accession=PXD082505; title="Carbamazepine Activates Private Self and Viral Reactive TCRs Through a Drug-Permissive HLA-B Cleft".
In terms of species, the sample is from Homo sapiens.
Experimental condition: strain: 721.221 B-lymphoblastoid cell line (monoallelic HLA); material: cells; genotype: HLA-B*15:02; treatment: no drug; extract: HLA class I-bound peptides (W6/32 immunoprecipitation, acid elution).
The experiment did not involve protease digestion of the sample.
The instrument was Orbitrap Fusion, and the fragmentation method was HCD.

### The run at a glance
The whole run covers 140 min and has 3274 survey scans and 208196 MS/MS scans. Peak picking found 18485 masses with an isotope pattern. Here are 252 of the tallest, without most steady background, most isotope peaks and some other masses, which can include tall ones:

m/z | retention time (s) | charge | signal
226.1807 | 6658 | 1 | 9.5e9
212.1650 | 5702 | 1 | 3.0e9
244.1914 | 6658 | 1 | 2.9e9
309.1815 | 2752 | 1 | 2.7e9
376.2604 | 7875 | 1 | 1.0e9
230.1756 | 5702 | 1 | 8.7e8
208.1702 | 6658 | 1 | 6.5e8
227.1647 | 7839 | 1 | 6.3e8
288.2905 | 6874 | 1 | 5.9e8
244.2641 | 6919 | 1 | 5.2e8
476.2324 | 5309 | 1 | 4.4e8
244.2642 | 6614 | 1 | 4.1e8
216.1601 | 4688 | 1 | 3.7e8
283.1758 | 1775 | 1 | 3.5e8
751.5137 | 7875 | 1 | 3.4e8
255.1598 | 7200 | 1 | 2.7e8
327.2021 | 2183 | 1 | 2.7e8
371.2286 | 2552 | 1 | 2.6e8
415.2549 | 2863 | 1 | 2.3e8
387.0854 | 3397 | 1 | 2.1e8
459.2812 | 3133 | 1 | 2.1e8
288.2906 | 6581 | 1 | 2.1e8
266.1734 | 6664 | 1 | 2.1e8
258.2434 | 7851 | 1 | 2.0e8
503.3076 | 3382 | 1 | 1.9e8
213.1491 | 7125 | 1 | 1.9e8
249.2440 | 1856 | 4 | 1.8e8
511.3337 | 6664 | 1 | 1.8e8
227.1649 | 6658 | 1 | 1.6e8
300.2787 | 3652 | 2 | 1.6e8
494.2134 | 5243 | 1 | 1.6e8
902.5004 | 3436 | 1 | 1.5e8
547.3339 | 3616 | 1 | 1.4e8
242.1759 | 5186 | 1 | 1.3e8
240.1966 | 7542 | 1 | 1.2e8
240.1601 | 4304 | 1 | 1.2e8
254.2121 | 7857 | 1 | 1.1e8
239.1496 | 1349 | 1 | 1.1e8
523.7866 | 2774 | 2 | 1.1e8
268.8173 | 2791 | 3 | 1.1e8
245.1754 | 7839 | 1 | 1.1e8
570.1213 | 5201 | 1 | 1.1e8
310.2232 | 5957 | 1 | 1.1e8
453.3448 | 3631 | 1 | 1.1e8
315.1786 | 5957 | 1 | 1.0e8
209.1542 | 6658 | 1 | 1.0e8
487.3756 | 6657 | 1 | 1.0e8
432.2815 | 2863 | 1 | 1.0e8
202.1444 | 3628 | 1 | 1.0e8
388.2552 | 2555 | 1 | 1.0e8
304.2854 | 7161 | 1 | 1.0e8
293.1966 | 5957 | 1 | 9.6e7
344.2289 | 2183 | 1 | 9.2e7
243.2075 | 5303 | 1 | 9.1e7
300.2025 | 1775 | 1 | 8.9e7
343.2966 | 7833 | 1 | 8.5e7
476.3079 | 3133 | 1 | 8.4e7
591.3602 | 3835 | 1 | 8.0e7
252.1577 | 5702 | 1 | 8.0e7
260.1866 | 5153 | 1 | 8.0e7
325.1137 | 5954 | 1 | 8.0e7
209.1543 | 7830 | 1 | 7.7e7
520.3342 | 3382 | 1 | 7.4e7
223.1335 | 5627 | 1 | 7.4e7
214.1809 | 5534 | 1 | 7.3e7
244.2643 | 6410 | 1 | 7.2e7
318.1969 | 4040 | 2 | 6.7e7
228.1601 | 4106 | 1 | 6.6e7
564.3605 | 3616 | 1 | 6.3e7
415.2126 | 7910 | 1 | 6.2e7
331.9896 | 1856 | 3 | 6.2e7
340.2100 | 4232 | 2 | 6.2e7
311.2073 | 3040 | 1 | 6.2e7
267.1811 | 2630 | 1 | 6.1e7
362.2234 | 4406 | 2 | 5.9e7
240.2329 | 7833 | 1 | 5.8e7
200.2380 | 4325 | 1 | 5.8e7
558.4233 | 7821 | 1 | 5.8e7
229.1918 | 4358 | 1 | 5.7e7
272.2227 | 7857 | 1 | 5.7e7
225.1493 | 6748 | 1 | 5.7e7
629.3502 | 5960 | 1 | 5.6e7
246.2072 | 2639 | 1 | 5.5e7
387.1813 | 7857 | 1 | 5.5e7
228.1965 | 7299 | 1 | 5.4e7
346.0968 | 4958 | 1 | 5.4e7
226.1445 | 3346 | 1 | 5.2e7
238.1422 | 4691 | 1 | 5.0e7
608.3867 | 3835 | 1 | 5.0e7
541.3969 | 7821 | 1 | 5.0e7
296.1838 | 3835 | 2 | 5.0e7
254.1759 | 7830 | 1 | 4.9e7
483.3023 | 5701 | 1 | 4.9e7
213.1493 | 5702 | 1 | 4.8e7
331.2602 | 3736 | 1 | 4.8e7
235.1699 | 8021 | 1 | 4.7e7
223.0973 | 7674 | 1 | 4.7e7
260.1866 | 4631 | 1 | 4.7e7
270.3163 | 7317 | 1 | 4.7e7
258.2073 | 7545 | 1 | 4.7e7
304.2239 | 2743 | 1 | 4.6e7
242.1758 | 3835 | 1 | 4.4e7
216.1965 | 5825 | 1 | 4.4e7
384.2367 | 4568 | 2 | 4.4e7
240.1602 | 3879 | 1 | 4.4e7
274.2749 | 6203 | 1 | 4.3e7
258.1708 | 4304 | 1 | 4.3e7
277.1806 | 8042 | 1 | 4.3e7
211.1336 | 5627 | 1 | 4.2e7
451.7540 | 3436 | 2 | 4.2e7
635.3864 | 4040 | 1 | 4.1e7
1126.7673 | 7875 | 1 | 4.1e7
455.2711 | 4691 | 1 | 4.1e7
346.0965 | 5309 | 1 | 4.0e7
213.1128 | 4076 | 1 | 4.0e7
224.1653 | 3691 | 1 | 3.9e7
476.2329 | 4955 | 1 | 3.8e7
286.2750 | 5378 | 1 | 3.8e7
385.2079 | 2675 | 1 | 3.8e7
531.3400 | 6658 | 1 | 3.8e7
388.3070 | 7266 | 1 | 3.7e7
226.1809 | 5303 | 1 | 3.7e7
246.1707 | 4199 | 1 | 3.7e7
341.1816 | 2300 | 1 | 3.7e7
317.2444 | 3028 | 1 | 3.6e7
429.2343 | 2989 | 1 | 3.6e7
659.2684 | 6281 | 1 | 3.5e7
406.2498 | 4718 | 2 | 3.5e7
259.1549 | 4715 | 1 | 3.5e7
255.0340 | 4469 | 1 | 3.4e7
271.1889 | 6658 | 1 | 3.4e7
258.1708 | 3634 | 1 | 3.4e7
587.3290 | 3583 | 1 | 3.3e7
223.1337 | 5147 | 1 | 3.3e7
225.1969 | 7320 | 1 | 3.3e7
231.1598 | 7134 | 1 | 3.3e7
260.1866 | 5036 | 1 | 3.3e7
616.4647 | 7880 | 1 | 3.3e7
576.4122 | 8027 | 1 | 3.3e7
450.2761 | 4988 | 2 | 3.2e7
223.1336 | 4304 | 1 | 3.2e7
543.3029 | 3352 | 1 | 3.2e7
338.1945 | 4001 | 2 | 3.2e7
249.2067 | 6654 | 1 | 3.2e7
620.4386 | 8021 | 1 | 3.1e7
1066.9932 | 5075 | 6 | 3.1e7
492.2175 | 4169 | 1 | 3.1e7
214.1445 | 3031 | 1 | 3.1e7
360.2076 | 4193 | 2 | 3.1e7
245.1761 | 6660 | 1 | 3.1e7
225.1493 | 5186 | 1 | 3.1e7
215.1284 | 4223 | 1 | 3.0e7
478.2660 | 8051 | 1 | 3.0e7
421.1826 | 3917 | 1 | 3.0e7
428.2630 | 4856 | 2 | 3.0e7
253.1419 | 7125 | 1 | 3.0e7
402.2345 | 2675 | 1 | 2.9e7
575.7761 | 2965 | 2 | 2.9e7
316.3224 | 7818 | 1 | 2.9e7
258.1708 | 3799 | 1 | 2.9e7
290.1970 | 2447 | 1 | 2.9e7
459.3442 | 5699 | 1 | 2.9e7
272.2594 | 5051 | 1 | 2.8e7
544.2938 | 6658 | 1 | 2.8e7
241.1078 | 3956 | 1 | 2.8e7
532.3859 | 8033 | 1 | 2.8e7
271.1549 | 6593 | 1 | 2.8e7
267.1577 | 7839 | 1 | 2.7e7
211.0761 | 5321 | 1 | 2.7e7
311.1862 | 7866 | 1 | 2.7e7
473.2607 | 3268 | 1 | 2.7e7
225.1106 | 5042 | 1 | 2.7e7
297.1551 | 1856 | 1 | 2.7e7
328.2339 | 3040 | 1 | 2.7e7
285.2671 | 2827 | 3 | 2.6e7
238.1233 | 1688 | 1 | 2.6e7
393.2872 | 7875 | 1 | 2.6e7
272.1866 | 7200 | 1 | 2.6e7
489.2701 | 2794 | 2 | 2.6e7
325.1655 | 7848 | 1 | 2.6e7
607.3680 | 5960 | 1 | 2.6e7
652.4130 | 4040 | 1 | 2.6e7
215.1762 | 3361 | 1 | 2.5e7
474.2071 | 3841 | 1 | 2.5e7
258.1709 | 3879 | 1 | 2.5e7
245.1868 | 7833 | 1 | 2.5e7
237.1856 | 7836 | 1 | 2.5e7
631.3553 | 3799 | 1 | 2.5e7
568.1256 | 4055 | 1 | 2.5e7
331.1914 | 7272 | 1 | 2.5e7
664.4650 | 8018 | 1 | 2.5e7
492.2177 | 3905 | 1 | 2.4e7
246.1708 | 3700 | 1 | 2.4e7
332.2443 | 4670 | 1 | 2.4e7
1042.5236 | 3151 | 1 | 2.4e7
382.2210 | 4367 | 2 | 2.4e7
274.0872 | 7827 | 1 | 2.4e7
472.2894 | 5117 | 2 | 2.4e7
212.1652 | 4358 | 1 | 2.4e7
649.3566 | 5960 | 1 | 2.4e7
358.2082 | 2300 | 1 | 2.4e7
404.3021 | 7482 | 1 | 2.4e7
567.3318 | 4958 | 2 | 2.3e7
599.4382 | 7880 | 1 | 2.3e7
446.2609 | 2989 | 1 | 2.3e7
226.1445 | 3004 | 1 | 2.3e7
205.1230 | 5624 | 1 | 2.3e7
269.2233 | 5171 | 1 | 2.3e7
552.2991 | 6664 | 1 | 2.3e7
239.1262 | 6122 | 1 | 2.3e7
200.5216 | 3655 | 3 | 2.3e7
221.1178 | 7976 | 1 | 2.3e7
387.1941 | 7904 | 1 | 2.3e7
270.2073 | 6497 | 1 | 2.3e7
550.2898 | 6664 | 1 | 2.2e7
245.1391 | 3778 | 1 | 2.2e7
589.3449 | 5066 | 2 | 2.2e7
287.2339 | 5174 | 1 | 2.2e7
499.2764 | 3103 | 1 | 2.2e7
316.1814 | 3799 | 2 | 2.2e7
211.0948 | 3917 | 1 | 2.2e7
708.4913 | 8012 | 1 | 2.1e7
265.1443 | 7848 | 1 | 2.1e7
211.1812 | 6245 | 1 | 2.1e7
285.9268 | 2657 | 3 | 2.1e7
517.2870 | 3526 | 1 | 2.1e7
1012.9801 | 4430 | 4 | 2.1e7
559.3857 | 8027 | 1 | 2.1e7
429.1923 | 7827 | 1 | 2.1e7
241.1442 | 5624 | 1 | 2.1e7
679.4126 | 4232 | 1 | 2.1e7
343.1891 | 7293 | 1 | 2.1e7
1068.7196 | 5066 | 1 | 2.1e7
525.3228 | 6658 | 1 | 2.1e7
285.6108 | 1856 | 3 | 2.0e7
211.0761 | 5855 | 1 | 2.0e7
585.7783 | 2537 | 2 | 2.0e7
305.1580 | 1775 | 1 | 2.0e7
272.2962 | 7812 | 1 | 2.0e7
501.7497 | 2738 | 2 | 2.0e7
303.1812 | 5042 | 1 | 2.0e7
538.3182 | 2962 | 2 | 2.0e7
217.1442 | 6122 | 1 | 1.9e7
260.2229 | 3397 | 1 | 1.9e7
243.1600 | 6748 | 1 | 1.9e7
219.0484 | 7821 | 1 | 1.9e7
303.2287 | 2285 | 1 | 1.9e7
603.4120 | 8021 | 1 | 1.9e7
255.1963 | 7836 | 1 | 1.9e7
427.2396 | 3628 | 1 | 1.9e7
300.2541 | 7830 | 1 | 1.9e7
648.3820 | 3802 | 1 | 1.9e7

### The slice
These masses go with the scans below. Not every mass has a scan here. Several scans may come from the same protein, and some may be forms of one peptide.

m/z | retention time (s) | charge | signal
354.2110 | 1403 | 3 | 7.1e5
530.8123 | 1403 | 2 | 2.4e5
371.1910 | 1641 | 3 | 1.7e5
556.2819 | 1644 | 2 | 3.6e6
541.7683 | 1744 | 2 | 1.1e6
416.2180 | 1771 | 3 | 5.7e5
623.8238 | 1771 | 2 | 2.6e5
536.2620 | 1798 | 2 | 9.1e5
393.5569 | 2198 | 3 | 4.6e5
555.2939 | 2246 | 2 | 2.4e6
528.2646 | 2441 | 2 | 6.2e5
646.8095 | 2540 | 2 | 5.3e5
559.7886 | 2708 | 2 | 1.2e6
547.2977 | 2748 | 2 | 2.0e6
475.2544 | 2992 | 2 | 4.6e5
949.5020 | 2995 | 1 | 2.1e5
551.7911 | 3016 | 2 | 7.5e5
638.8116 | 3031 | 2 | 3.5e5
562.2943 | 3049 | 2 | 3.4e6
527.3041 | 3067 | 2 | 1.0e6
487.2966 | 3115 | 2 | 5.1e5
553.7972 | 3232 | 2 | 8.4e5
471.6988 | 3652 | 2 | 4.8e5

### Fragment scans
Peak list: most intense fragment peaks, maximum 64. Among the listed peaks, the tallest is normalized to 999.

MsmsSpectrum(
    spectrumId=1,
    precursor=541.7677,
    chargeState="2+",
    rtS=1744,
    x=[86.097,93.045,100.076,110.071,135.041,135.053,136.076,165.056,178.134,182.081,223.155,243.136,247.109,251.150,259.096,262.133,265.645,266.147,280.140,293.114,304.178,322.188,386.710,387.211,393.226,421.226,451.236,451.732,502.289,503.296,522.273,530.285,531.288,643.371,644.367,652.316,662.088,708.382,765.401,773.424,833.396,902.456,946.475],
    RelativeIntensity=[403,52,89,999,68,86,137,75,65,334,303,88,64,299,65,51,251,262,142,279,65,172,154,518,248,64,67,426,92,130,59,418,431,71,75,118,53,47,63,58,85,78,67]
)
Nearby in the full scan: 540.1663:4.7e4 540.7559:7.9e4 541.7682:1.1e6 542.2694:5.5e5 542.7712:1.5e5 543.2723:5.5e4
Best candidate: HLAAHIEEY
Conf.: confident
Lower-ranked matches: none
From: Type II inositol 1,4,5-trisphosphate 5-phosphatase (INPP5B, P32019)
Peaks accounted for:
Imm-H 110.071
b5 530.285
Imm-L/I 86.097
y1 182.081
a2 223.155
b2 251.150
y2-H2O 293.114
b5 2+ 265.645
b4 393.226
b3 322.188
b7 2+ 386.710
int(AAH) 280.140
Imm-Y 136.076
a5 502.289
int(IE) 243.136
b6 643.371
b8 2+ 451.236
b3-H2O 304.178

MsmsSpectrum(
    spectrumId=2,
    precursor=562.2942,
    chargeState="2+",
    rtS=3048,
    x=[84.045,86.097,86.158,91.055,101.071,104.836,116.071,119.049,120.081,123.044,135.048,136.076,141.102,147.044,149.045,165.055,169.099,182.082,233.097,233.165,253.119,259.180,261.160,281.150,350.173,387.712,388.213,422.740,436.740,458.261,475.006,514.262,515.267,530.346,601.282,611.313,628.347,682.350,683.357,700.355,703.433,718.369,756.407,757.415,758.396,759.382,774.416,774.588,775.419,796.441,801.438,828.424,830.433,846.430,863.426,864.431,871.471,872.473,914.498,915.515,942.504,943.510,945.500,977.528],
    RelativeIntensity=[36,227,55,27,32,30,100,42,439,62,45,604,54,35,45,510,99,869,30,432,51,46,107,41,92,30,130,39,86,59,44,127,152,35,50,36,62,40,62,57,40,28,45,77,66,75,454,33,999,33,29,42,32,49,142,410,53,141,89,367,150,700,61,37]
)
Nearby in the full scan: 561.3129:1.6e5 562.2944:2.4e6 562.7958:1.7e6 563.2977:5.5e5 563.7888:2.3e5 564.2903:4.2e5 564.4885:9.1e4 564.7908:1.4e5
Best candidate: FILREDPAY
Conf.: confident
Lower-ranked matches: none
From: Pleckstrin (PLEK, P08567)
Peaks accounted for:
y1 182.082
Imm-Y 136.076
b6 774.416
Imm-F 120.081
a2 233.165
Imm-L/I 86.097
b8 942.504
y7 863.426
int(LRED) 514.262
b2 261.160
int(PA) 169.099
y3 350.173
int(PA-CO) 141.102
b7 871.471
y2 253.119
b6-H2O 756.407
Imm-E-H2O 84.045
b4 530.346
b6 2+ 387.712

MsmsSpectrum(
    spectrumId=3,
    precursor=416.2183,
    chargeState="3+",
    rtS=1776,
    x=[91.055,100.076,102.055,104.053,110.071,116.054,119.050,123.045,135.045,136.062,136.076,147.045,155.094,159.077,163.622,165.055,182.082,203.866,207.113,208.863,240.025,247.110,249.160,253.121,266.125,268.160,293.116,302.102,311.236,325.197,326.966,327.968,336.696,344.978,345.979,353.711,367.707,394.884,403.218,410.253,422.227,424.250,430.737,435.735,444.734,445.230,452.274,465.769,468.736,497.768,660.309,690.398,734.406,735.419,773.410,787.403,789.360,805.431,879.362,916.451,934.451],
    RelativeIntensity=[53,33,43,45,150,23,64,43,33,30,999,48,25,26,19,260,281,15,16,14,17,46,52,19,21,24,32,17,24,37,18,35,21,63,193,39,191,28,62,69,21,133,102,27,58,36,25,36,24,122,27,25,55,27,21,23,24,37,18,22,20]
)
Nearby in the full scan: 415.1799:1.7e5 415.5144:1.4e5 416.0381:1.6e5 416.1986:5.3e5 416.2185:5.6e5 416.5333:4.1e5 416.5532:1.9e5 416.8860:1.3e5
Best candidate: HQLRAQIM(+15.99)AY
Conf.: confident
Lower-ranked matches: none
From: SWI/SNF-related matrix-associated actin-dependent regulator of chromatin subfamily A member 4 (SMARCA4, P51532)
Peaks accounted for:
Imm-Y 136.076
y1 182.082
b6 2+ 367.707
Imm-H 110.071
b7 2+ 424.250
b8 2+ 497.768
b6 734.406
Imm-M 104.053
prec-CH4SO 3+ 394.884
b4 2+ 268.160
b2 266.125
y2 253.121

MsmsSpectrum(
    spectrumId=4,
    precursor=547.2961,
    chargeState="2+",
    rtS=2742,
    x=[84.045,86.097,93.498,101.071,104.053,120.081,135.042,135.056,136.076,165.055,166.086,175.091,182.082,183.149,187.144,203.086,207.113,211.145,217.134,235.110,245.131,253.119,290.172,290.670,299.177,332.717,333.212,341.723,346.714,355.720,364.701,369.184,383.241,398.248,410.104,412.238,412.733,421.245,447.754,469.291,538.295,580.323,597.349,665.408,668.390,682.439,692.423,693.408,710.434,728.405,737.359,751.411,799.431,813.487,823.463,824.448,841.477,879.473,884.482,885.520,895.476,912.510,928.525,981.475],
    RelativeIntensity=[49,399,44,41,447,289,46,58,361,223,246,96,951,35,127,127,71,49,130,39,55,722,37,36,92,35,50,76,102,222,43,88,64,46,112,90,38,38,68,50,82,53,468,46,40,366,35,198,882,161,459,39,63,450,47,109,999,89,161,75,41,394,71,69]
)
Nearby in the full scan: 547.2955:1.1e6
Compared with scan 3, this peptide measures about 153.06 Da lighter. Recurring here: scan 3's y1 and y2. Moved by the same mass, divided by the ion's charge: that scan's b8 2+ to 421.245 (b7 2+ here).
Best candidate: QLRAQIMAY
Conf.: confident
Lower-ranked matches: none
From: SWI/SNF-related matrix-associated actin-dependent regulator of chromatin subfamily A member 4 (SMARCA4, P51532)
Peaks accounted for:
b7 841.477
y1 182.082
b6 710.434
y2 253.119
b5 597.349
Imm-M 104.053
Imm-L/I 86.097
b8 912.510
a6 682.439
Imm-Y 136.076
b6 2+ 355.720
b6-NH3 693.408
int(MA) 203.086
b7-NH3 824.448
b6-H2O 2+ 346.714
int(MA-CO) 175.091
b5 2+ 299.177
b7-H2O 2+ 412.238
prec-H2O 2+ 538.295
b8-H2O 2+ 447.754
int(IM) 245.131
b5-NH3 580.323
b4 469.291
Imm-Q-NH3 84.045
b7-H2O 823.463
b3 398.248
a1 101.071
b8-NH3 895.476
y2-H2O 235.110
b7 2+ 421.245
b5-H2O 2+ 290.172
b6-H2O 692.423

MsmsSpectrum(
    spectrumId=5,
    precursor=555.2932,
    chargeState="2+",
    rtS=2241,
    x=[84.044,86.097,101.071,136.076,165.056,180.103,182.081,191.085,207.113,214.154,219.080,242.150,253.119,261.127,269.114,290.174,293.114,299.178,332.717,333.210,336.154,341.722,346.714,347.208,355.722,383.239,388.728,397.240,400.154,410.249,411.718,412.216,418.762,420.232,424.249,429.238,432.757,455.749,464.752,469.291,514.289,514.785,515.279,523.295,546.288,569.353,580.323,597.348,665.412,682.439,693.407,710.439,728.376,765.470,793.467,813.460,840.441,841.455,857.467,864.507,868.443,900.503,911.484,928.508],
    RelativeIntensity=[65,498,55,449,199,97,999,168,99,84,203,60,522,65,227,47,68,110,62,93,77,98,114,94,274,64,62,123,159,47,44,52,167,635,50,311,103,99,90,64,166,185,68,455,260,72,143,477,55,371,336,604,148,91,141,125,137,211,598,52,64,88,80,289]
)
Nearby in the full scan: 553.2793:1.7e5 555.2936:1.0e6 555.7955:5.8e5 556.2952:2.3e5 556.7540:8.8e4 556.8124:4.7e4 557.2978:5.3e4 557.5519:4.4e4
Against scan 4, the neutral mass is about 15.99 Da heavier. Shared peaks include that scan's b4, b5, b5 2+, b6, b6 2+, y1 and y2. Shifted by that mass, divided by the ion's charge: that scan's b7 to 857.467, b7 2+ to 429.238, b8 to 928.508.
Best candidate: QLRAQIM(+15.99)AY
Conf.: confident
Lower-ranked matches: none
From: SWI/SNF-related matrix-associated actin-dependent regulator of chromatin subfamily A member 4 (SMARCA4, P51532)
Peaks accounted for:
y1 182.081
b7-H2O 2+ 420.232
b6 710.439
b7 857.467
y2 253.119
Imm-L/I 86.097
b5 597.348
prec-CH4SO 2+ 523.295
Imm-Y 136.076
a6 682.439
b6-NH3 693.407
b7 2+ 429.238
b8 928.508
b6 2+ 355.722
prec-H2O 2+ 546.288
int(M(+15.99)A) 219.080
int(M(+15.99)A-CO) 191.085
y3 400.154
b5-NH3 580.323
b7-CH4SO 793.467
b7-NH3 840.441
b6-H2O 2+ 346.714
b5 2+ 299.178
b8-H2O 2+ 455.749
b6-NH3 2+ 347.208
b8 2+ 464.752
a2 214.154
b8-NH3 911.484
y3-CH4SO 336.154
a5 569.353
Imm-Q-NH3 84.044
int(IM(+15.99)) 261.127
y7 868.443
b4 469.291
b2 242.150
a1 101.071
b8-CH4SO 864.507
b5-H2O 2+ 290.174

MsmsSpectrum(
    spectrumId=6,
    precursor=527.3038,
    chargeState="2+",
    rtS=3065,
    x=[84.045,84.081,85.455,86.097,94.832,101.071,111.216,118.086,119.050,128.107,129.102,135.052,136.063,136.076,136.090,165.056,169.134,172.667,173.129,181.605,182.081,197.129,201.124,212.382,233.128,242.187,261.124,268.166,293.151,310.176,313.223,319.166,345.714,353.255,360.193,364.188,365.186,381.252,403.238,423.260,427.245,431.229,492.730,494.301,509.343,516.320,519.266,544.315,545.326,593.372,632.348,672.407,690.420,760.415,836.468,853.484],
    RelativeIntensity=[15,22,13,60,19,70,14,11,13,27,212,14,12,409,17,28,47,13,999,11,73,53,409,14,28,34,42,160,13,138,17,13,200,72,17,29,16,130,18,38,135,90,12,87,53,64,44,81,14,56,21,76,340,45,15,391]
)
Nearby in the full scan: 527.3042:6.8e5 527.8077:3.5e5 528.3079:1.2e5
Best candidate: TVYPVAIKY
Conf.: confident
Lower-ranked matches: none
From: Glycerol-3-phosphate acyltransferase 4 (GPAT4, Q86UL3)
Peaks accounted for:
a2 173.129
b2 201.124
Imm-Y 136.076
y7 853.484
y6 690.420
y6 2+ 345.714
int(PVA) 268.166
y2 310.176
y7 2+ 427.245
int(PVAI) 381.252
int(YPVA) 431.229
y4 494.301
y1 182.081
Imm-L/I 86.097
y5 593.372
int(PVAIK) 509.343
int(PV) 197.129
int(PV-CO) 169.134
int(YP) 261.124
y3 423.260
int(IK) 242.187
b3 364.188
int(YP-CO) 233.128
Imm-K-NH3 84.081
int(AIK) 313.223
int(VYP) 360.193
y2-NH3 293.151

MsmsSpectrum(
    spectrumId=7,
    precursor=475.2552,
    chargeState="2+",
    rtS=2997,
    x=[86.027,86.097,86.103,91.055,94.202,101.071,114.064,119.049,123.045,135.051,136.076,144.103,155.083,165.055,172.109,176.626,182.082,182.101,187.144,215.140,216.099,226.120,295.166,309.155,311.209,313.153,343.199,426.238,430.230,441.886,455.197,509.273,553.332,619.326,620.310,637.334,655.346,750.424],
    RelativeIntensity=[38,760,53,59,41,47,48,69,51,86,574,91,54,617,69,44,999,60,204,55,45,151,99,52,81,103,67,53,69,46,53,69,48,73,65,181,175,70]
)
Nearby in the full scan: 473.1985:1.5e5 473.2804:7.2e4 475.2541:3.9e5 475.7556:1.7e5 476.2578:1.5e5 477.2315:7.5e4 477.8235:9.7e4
Best candidate: GPASLTQIY
Conf.: fairly confident
Lower-ranked matches: none
From: Cytoplasmic dynein 1 heavy chain 1 (DYNC1H1, Q14204)
Peaks accounted for:
y1 182.082
Imm-L/I 86.097
Imm-Y 136.076
int(LT-CO) 187.144
b7-H2O 637.334
b7 655.346
b3 226.120
b4 313.153
y2 295.166
b8-H2O 750.424
int(SLTQ) 430.230
b6-H2O 509.273
int(LTQ) 343.199
int(LT) 215.140
b2 155.083
b5 426.238
Imm-Q 101.071

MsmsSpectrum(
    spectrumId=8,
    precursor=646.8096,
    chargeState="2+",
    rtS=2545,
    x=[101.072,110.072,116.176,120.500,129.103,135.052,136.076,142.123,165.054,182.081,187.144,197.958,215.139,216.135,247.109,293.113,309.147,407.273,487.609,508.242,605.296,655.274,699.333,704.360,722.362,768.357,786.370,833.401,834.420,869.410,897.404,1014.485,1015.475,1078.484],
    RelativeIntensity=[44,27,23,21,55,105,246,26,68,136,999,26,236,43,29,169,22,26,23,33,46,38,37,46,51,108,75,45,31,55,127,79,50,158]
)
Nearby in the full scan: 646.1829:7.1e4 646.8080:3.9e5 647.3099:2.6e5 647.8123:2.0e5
Best candidate: TIYESKM(+15.99)IEY
Conf.: confident
Lower-ranked matches: none
From: H/ACA ribonucleoprotein complex subunit DKC1 (DKC1, O60832)
Peaks accounted for:
a2 187.144
Imm-Y 136.076
b2 215.139
y2-H2O 293.113
y8 1078.484
y1 182.081
y7-H2O 897.404
y6-H2O 768.357
y6 786.370
b7 869.410
b6 722.362
b6-H2O 704.360
int(SK) 216.135
y5 699.333
int(YESK) 508.242

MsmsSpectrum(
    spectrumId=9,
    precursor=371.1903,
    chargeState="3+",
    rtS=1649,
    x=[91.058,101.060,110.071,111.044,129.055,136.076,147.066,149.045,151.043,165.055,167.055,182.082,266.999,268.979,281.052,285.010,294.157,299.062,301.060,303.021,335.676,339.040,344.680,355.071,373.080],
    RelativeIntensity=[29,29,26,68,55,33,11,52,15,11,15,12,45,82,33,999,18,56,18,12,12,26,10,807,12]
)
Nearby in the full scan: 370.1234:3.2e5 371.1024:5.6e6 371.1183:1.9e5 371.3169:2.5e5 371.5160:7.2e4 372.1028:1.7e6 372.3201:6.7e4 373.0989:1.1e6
Best candidate: HQAIHTIEY
Conf.: fairly confident
Lower-ranked matches: none
From: V-type proton ATPase 116 kDa subunit a 1 (ATP6V0A1, Q93050) (or a close relative)
Peaks accounted for:
Imm-Y 136.076
Imm-H 110.071
b5 2+ 294.157
y1 182.082
b6-H2O 2+ 335.676
b6 2+ 344.680

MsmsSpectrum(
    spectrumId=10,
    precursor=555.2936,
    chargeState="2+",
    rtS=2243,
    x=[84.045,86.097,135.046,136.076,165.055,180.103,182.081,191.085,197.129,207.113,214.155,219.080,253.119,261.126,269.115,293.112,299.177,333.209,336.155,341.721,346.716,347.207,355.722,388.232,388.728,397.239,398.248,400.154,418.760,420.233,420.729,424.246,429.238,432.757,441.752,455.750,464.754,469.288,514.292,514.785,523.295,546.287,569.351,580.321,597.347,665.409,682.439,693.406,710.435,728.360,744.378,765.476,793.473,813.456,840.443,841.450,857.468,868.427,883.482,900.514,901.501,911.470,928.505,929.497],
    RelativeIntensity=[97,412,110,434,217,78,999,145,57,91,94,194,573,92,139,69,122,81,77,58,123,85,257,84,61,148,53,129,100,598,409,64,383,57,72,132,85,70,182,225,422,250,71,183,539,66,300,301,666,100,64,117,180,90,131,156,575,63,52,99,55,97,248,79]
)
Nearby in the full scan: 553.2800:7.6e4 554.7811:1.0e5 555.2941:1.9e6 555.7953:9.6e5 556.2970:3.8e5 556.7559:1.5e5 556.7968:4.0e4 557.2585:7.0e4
Same precursor as scan 5 and at about the same time. The peaks in common include that scan's b7, b7 2+, b8, b8 2+, y1, y2, y3 and y7.
Best candidate: QLRAQIM(+15.99)AY
Conf.: confident
Lower-ranked matches: none
From: SWI/SNF-related matrix-associated actin-dependent regulator of chromatin subfamily A member 4 (SMARCA4, P51532)
Peaks accounted for:
y1 182.081
b6 710.435
b7-H2O 2+ 420.233
b7 857.468
y2 253.119
b5 597.347
Imm-Y 136.076
prec-CH4SO 2+ 523.295
Imm-L/I 86.097
b7 2+ 429.238
b6-NH3 693.406
a6 682.439
b6 2+ 355.722
prec-H2O 2+ 546.287
b8 928.505
int(M(+15.99)A) 219.080
b5-NH3 580.321
b7-CH4SO 793.473
int(M(+15.99)A-CO) 191.085
b8-H2O 2+ 455.750
b7-NH3 840.443
y3 400.154
b6-H2O 2+ 346.716
b5 2+ 299.177
a8 900.514
Imm-Q-NH3 84.045
b8-NH3 911.470
a2 214.155
int(IM(+15.99)) 261.126
b6-NH3 2+ 347.207
b8 2+ 464.754
y3-CH4SO 336.155
a5 569.351
b4 469.288
y7 868.427
b3 398.248

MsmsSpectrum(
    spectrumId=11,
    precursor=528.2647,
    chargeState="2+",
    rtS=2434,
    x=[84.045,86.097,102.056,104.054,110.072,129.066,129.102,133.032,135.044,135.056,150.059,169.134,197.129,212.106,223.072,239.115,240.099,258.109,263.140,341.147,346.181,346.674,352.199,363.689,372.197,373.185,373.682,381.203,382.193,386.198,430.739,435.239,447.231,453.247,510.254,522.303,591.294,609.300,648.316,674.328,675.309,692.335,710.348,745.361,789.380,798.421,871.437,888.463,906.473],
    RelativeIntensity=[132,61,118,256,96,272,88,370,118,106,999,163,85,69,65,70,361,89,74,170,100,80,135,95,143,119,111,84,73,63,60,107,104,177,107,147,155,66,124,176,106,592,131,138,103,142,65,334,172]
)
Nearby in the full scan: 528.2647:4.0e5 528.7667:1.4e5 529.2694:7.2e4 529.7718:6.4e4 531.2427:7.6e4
Best candidate: EQTLHTPVM
Conf.: fairly confident
Lower-ranked matches: none
From: Cohesin subunit SA-2 (STAG2, Q8N3U4)
Peaks accounted for:
y1 150.059
b6-H2O 692.335
b2-H2O 240.099
b8-H2O 888.463
Imm-M 104.054
int(TLHT) 453.247
b8 906.473
b3-H2O 341.147
int(PV-CO) 169.134
b5-H2O 591.294
y7 798.421
int(TLH) 352.199
Imm-E-H2O 84.045
b6 710.348
a1 102.056
int(HTPV) 435.239
y4 447.231
y3 346.181
Imm-H 110.072
b2 258.109
int(PV) 197.129
b6-H2O 2+ 346.674
int(HT) 239.115
b5 609.300
Imm-L/I 86.097

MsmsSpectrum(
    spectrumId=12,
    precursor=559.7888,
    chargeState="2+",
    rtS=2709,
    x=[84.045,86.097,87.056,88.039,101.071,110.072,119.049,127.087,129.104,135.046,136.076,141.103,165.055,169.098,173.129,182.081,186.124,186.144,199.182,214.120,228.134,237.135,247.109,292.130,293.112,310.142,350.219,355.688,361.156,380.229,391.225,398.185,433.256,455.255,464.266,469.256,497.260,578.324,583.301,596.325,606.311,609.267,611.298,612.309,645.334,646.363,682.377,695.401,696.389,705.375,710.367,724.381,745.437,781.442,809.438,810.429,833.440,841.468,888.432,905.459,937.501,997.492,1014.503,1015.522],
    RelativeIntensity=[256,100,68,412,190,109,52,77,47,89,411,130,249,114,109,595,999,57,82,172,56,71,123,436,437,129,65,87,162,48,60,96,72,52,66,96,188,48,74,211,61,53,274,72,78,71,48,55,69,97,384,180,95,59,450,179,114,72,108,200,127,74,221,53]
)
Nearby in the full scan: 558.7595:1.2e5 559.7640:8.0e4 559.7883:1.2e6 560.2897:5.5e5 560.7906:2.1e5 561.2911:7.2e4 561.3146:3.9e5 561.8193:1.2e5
Best candidate: NVM(+15.99)IHVVQY
Conf.: confident
Lower-ranked matches: none
From: Polyprenal reductase (SRD5A3, Q9H8P0)
Peaks accounted for:
a2 186.124
y1 182.081
b7 809.438
y2-NH3 293.112
y2-H2O 292.130
Imm-Y 136.076
b6 710.367
b5 611.298
Imm-Q-NH3 84.045
y7 905.459
Imm-Q 101.071
int(VM(+15.99)IH) 497.260
b2 214.120
b3 361.156
y2 310.142
b8 937.501
Imm-H 110.072
y7-NH3 888.432
Imm-L/I 86.097
b8 2+ 469.256
int(M(+15.99)IH) 398.185
b7-CH4SO 745.437
b6 2+ 355.688
y5 645.334
a5 583.301
int(HV) 237.135
a1 87.056
int(HVVQ) 464.266
int(IHV) 350.219
a7 781.442
int(VQ) 228.134
a6 682.377

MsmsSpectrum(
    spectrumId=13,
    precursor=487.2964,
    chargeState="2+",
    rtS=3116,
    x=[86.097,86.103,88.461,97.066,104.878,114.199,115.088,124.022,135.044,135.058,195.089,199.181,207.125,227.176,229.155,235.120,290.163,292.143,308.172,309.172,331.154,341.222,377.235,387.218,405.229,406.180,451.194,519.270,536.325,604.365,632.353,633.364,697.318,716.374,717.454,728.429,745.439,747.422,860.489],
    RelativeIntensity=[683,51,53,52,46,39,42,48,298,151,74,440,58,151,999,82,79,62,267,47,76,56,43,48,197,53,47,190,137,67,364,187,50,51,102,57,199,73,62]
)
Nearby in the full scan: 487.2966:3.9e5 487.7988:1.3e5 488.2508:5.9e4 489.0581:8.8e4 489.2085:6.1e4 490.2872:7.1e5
Best candidate: ILNPHGIPL
Conf.: confident
Lower-ranked matches: none
From: Serine/threonine-protein kinase VRK2 (VRK2, Q86Y07)
Peaks accounted for:
y2 229.155
Imm-L/I 86.097
a2 199.181
b6 632.353
b6-NH3 2+ 308.172
b7 745.439
int(PHGI) 405.229
y6 633.364
b2 227.176
y5 536.325
int(PH) 235.120
int(HG) 195.089
y7 747.422
y8 860.489
int(PHG) 292.143
int(PH-CO) 207.125
b3 341.222

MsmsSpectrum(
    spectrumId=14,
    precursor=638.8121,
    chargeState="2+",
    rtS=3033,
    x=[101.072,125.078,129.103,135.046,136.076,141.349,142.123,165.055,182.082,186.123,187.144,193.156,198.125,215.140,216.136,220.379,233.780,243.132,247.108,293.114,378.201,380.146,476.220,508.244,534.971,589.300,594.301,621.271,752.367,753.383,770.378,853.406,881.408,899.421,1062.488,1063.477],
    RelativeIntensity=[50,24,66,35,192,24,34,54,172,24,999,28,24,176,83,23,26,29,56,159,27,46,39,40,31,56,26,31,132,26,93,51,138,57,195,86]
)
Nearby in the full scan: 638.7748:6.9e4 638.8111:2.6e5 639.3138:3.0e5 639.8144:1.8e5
Against scan 8, the neutral mass is about 16.00 Da lighter. Shared peaks include scan 8's b2 and y1. Moved by the same mass: scan 8's b7 to 853.406, y6 to 770.378, y8 to 1062.488.
Best candidate: TIYESKMIEY
Conf.: confident
Lower-ranked matches: none
From: H/ACA ribonucleoprotein complex subunit DKC1 (DKC1, O60832)
Peaks accounted for:
a2 187.144
y8 1062.488
Imm-Y 136.076
b2 215.140
y1 182.082
y2-H2O 293.114
y7-H2O 881.408
y6-H2O 752.367
y6 770.378
int(SK) 216.136
y7 899.421
b7 853.406
int(YES) 380.146
int(YESK) 508.244
int(ESKM) 476.220
b3 378.201
int(SK-H2O) 198.125

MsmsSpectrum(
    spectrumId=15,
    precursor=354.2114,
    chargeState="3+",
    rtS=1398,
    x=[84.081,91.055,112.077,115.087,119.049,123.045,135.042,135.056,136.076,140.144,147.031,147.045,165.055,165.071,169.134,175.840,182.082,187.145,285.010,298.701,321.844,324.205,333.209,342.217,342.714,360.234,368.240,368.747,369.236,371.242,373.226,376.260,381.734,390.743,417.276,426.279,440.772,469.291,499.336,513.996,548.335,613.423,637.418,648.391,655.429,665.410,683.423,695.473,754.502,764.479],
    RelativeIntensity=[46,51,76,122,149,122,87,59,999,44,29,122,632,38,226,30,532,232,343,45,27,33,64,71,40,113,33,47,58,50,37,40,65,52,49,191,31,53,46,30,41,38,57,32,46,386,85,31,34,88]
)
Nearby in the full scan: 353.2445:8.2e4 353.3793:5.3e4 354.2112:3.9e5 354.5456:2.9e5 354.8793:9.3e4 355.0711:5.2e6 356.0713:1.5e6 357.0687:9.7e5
Best candidate: TLRKPSPVY
Conf.: confident
Lower-ranked matches: none
From: Zinc transporter 6 (SLC30A6, Q6NXT4)
Peaks accounted for:
Imm-Y 136.076
y1 182.082
b6-H2O 665.410
a2 187.145
b6 683.423
b6 2+ 342.217
b7-H2O 2+ 381.734
b6-H2O 2+ 333.209
int(RKPS) 469.291
b7 2+ 390.743
b3 371.242
Imm-K-NH3 84.081
a6 655.429
b4 499.336
b5 2+ 298.701

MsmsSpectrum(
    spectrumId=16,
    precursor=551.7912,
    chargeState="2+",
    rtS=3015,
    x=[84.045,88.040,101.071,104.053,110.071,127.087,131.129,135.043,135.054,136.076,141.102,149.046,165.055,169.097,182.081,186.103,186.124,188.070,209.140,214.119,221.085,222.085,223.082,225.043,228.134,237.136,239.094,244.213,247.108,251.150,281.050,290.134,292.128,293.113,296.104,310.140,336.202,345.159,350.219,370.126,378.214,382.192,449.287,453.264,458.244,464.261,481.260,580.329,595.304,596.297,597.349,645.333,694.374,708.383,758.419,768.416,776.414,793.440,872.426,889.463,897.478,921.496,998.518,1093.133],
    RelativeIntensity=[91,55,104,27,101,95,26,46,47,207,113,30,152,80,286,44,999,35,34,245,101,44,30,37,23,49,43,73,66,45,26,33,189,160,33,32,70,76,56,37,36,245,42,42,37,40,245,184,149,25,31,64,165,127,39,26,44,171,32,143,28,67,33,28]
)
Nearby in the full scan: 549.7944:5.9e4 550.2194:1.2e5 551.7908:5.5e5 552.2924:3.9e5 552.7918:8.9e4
Against scan 12, the neutral mass is about 16.00 Da lighter. Recurring here: scan 12's b2, y1, y2 and y5. Shifted by that mass: scan 12's b3 to 345.159, b5 to 595.304, b6 to 694.374, b7 to 793.440, b8 to 921.496.
Best candidate: NVMIHVVQY
Conf.: confident
Lower-ranked matches: none
From: Polyprenal reductase (SRD5A3, Q9H8P0)
Peaks accounted for:
a2 186.124
y1 182.081
int(VMIH) 481.260
b2 214.119
int(MIH) 382.192
Imm-Y 136.076
y2-H2O 292.128
b7 793.440
b6 694.374
y2-NH3 293.113
b5 595.304
y7 889.463
Imm-Q 101.071
Imm-H 110.071
Imm-Q-NH3 84.045
b3 345.159
int(HVV) 336.202
b8 921.496
y5 645.333
int(IHV) 350.219
int(HV) 237.136
int(IH) 251.150
b7-NH3 776.414
int(IHVV) 449.287
int(HVVQ) 464.261
y6 758.419
b4 458.244
int(HV-CO) 209.140
y2 310.140
y7-NH3 872.426
Imm-M 104.053
int(VQ) 228.134

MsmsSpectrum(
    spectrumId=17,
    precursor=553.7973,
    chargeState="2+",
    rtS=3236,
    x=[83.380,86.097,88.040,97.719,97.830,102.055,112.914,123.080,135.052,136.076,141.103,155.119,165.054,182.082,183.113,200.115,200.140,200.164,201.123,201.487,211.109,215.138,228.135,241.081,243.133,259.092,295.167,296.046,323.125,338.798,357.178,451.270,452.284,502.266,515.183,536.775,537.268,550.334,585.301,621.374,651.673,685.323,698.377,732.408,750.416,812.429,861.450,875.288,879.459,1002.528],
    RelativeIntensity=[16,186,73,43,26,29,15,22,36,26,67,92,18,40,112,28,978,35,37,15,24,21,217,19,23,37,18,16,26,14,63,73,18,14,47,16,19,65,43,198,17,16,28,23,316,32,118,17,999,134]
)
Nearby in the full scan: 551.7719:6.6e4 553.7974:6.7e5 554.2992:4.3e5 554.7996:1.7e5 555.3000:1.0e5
Best candidate: NIEEAVRLY
Conf.: confident
Lower-ranked matches: none
From: UDP-N-acetylglucosamine--peptide N-acetylglucosaminyltransferase 110 kDa subunit (OGT, O15294)
Peaks accounted for:
y7 879.459
a2 200.140
y6 750.416
b2 228.135
y5 621.374
Imm-L/I 86.097
y7-H2O 861.450
y3 451.270
y4 550.334
b3 357.178
y1 182.082
int(EE) 259.092
b7 812.429
Imm-E 102.055
Imm-Y 136.076
b2-NH3 211.109
y6-H2O 732.408
int(IE) 243.133
int(IE-CO) 215.138
int(EE-H2O) 241.081
y2 295.167

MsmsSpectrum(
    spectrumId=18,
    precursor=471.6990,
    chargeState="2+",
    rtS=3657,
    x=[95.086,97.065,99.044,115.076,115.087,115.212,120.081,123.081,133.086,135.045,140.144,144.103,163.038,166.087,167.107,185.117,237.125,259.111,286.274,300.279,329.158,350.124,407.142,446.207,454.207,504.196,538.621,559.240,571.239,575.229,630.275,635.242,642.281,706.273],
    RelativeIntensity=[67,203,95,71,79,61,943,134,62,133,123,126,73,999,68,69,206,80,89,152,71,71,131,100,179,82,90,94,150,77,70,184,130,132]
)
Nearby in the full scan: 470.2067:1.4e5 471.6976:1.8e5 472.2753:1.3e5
Best candidate: M(+15.99)MAGPMAAF
Conf.: leaning
Lower-ranked matches: MM(+15.99)AGPMAAF [doubtful]
Too few site-determining ions to place the modification firmly.
From: Cytokine-like nuclear factor N-PAC (GLYR1, Q49A26)
Fragments explained for the first candidate:
y1 166.087
Imm-F 120.081
y2 237.125
b6 635.242
b6-CH4SO 571.239
b7 706.273
b4 407.142
b7-CH4SO 642.281
b5 504.196
b3 350.124

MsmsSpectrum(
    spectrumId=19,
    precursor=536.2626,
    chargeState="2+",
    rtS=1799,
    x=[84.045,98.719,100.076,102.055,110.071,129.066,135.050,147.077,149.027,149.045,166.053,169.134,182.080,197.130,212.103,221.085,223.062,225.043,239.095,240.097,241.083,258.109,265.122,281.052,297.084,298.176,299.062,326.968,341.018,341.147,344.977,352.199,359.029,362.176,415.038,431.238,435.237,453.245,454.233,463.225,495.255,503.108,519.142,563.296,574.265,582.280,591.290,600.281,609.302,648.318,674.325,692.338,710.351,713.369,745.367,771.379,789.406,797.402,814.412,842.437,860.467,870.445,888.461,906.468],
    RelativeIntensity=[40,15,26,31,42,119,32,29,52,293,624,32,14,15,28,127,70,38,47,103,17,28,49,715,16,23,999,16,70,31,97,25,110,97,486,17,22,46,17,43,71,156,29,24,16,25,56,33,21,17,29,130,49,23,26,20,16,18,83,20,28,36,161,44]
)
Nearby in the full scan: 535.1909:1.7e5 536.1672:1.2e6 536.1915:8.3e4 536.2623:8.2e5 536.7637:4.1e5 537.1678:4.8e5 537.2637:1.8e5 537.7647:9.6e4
Relative to scan 11, the neutral mass is about 16.00 Da heavier. Shared peaks include that scan's b2, b5, b6 and b8. Moved by the same mass: scan 11's y1 to 166.053, y3 to 362.176, y4 to 463.225, y7 to 814.412.
Best candidate: EQTLHTPVM(+15.99)
Conf.: confident
Lower-ranked matches: none
From: Cohesin subunit SA-2 (STAG2, Q8N3U4)
Peaks accounted for:
y1 166.053
b8-H2O 888.461
b6-H2O 692.338
b2-H2O 240.097
y3 362.176
y7 814.412
b5-H2O 591.290
y2 265.122
b6 710.351
int(TLHT) 453.245
b8 906.468
y4 463.225
Imm-H 110.071
Imm-E-H2O 84.045
y5 600.281
b3-H2O 341.147
a1 102.055
b2 258.109
y5-H2O 582.280
int(TLH) 352.199
y6 713.369
y3-CH4SO 298.176
int(HTPV) 435.237
b5 609.302
b2-NH3 241.083
b4-H2O 454.233

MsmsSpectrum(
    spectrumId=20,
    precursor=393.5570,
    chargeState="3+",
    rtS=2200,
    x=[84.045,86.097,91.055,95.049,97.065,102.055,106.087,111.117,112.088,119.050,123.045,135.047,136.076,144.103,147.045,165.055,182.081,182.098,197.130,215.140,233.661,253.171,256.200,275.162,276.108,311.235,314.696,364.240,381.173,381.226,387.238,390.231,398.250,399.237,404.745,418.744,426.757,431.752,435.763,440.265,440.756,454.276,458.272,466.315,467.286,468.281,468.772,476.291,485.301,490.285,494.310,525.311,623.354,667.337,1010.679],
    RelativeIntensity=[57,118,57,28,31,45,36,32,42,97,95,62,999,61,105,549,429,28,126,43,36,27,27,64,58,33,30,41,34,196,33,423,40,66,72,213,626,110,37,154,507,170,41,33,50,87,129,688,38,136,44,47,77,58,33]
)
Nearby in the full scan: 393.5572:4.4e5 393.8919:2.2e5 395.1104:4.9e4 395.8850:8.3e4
Best candidate: EIRIERTVY
Conf.: confident
Lower-ranked matches: none
From: Autophagy-related protein 2 homolog B (ATG2B, Q96BY7)
Peaks accounted for:
Imm-Y 136.076
b7-H2O 2+ 440.756
y1 182.081
b6-H2O 2+ 390.231
b3-H2O 381.226
b8-H2O 2+ 490.285
y7 2+ 468.772
Imm-L/I 86.097
b5-H2O 623.354
b3 399.237
y5 667.337
Imm-E-H2O 84.045
y8 2+ 525.311
a1 102.055
b4-H2O 494.310
a2 215.140
Imm-R-NH3 112.088

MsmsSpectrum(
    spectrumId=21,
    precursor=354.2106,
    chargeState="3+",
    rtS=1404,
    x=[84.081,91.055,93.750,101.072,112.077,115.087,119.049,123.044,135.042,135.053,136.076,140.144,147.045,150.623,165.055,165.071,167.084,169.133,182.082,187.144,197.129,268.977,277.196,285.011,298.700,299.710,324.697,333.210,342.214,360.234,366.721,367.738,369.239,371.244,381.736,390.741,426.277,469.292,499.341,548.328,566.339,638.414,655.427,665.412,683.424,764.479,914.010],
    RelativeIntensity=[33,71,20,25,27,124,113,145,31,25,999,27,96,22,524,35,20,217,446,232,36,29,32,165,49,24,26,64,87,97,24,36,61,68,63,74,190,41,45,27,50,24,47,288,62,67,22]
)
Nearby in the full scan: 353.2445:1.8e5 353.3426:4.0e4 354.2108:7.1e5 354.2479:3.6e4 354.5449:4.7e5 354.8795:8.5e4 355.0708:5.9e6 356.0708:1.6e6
The same precursor as scan 15 and at about the same time. The peaks in common include that scan's b3, b4, b5 2+, b6, b6 2+, b7 2+ and y1.
Best candidate: TLRKPSPVY
Conf.: confident
Lower-ranked matches: none
From: Zinc transporter 6 (SLC30A6, Q6NXT4)
Peaks accounted for:
Imm-Y 136.076
y1 182.082
b6-H2O 665.412
a2 187.144
b6 2+ 342.214
b7 2+ 390.741
b3 371.244
b6-H2O 2+ 333.210
b7-H2O 2+ 381.736
b6 683.424
b5 2+ 298.700
a6 655.427
b4 499.341
int(RKPS) 469.292
b2-H2O 197.129
Imm-K-NH3 84.081

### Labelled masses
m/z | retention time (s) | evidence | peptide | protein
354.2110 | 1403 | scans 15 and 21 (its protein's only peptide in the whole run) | TLRKPSPVY | SLC30A6 (rests on one peptide)
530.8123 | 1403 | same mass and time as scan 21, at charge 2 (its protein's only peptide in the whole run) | TLRKPSPVY | SLC30A6 (rests on one peptide)
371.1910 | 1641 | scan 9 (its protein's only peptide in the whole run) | HQAIHTIEY | ATP6V0A1 (or a close relative) (rests on one peptide)
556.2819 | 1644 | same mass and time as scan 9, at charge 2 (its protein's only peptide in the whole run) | HQAIHTIEY | ATP6V0A1 (or a close relative) (rests on one peptide)
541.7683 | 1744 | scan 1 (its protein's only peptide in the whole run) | HLAAHIEEY | INPP5B (rests on one peptide)
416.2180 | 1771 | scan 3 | HQLRAQIM(+15.99)AY | SMARCA4
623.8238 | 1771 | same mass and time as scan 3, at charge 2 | HQLRAQIM(+15.99)AY | SMARCA4
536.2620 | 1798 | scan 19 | EQTLHTPVM(+15.99) | STAG2
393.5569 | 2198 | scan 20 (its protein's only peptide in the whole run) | EIRIERTVY | ATG2B (rests on one peptide)
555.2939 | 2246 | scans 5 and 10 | QLRAQIM(+15.99)AY | SMARCA4
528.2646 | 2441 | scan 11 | EQTLHTPVM | STAG2
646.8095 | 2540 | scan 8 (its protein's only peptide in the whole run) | TIYESKM(+15.99)IEY | DKC1 (rests on one peptide)
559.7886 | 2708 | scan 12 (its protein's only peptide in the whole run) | NVM(+15.99)IHVVQY | SRD5A3 (rests on one peptide)
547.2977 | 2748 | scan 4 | QLRAQIMAY | SMARCA4
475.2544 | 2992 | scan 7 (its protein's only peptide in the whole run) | GPASLTQIY | DYNC1H1 (rests on one peptide)
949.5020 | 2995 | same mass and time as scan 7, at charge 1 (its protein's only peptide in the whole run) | GPASLTQIY | DYNC1H1 (rests on one peptide)
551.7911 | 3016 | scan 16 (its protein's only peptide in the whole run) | NVMIHVVQY | SRD5A3 (rests on one peptide)
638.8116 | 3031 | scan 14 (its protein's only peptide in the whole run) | TIYESKMIEY | DKC1 (rests on one peptide)
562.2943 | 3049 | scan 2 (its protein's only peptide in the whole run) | FILREDPAY | PLEK (rests on one peptide)
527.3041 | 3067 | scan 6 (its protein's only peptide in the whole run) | TVYPVAIKY | GPAT4 (rests on one peptide)
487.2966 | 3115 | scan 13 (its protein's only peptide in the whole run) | ILNPHGIPL | VRK2 (rests on one peptide)
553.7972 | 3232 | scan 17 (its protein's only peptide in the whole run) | NIEEAVRLY | OGT (rests on one peptide)
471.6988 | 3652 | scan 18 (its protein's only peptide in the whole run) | M(+15.99)MAGPMAAF (site uncertain) | GLYR1 (rests on one peptide)

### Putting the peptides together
- Scans 3, 4, 5 and 10: 2 peptides of SWI/SNF-related matrix-associated actin-dependent regulator of chromatin subfamily A member 4 (SMARCA4, P51532). These scans cover residues 178-187 of its 1647 residues.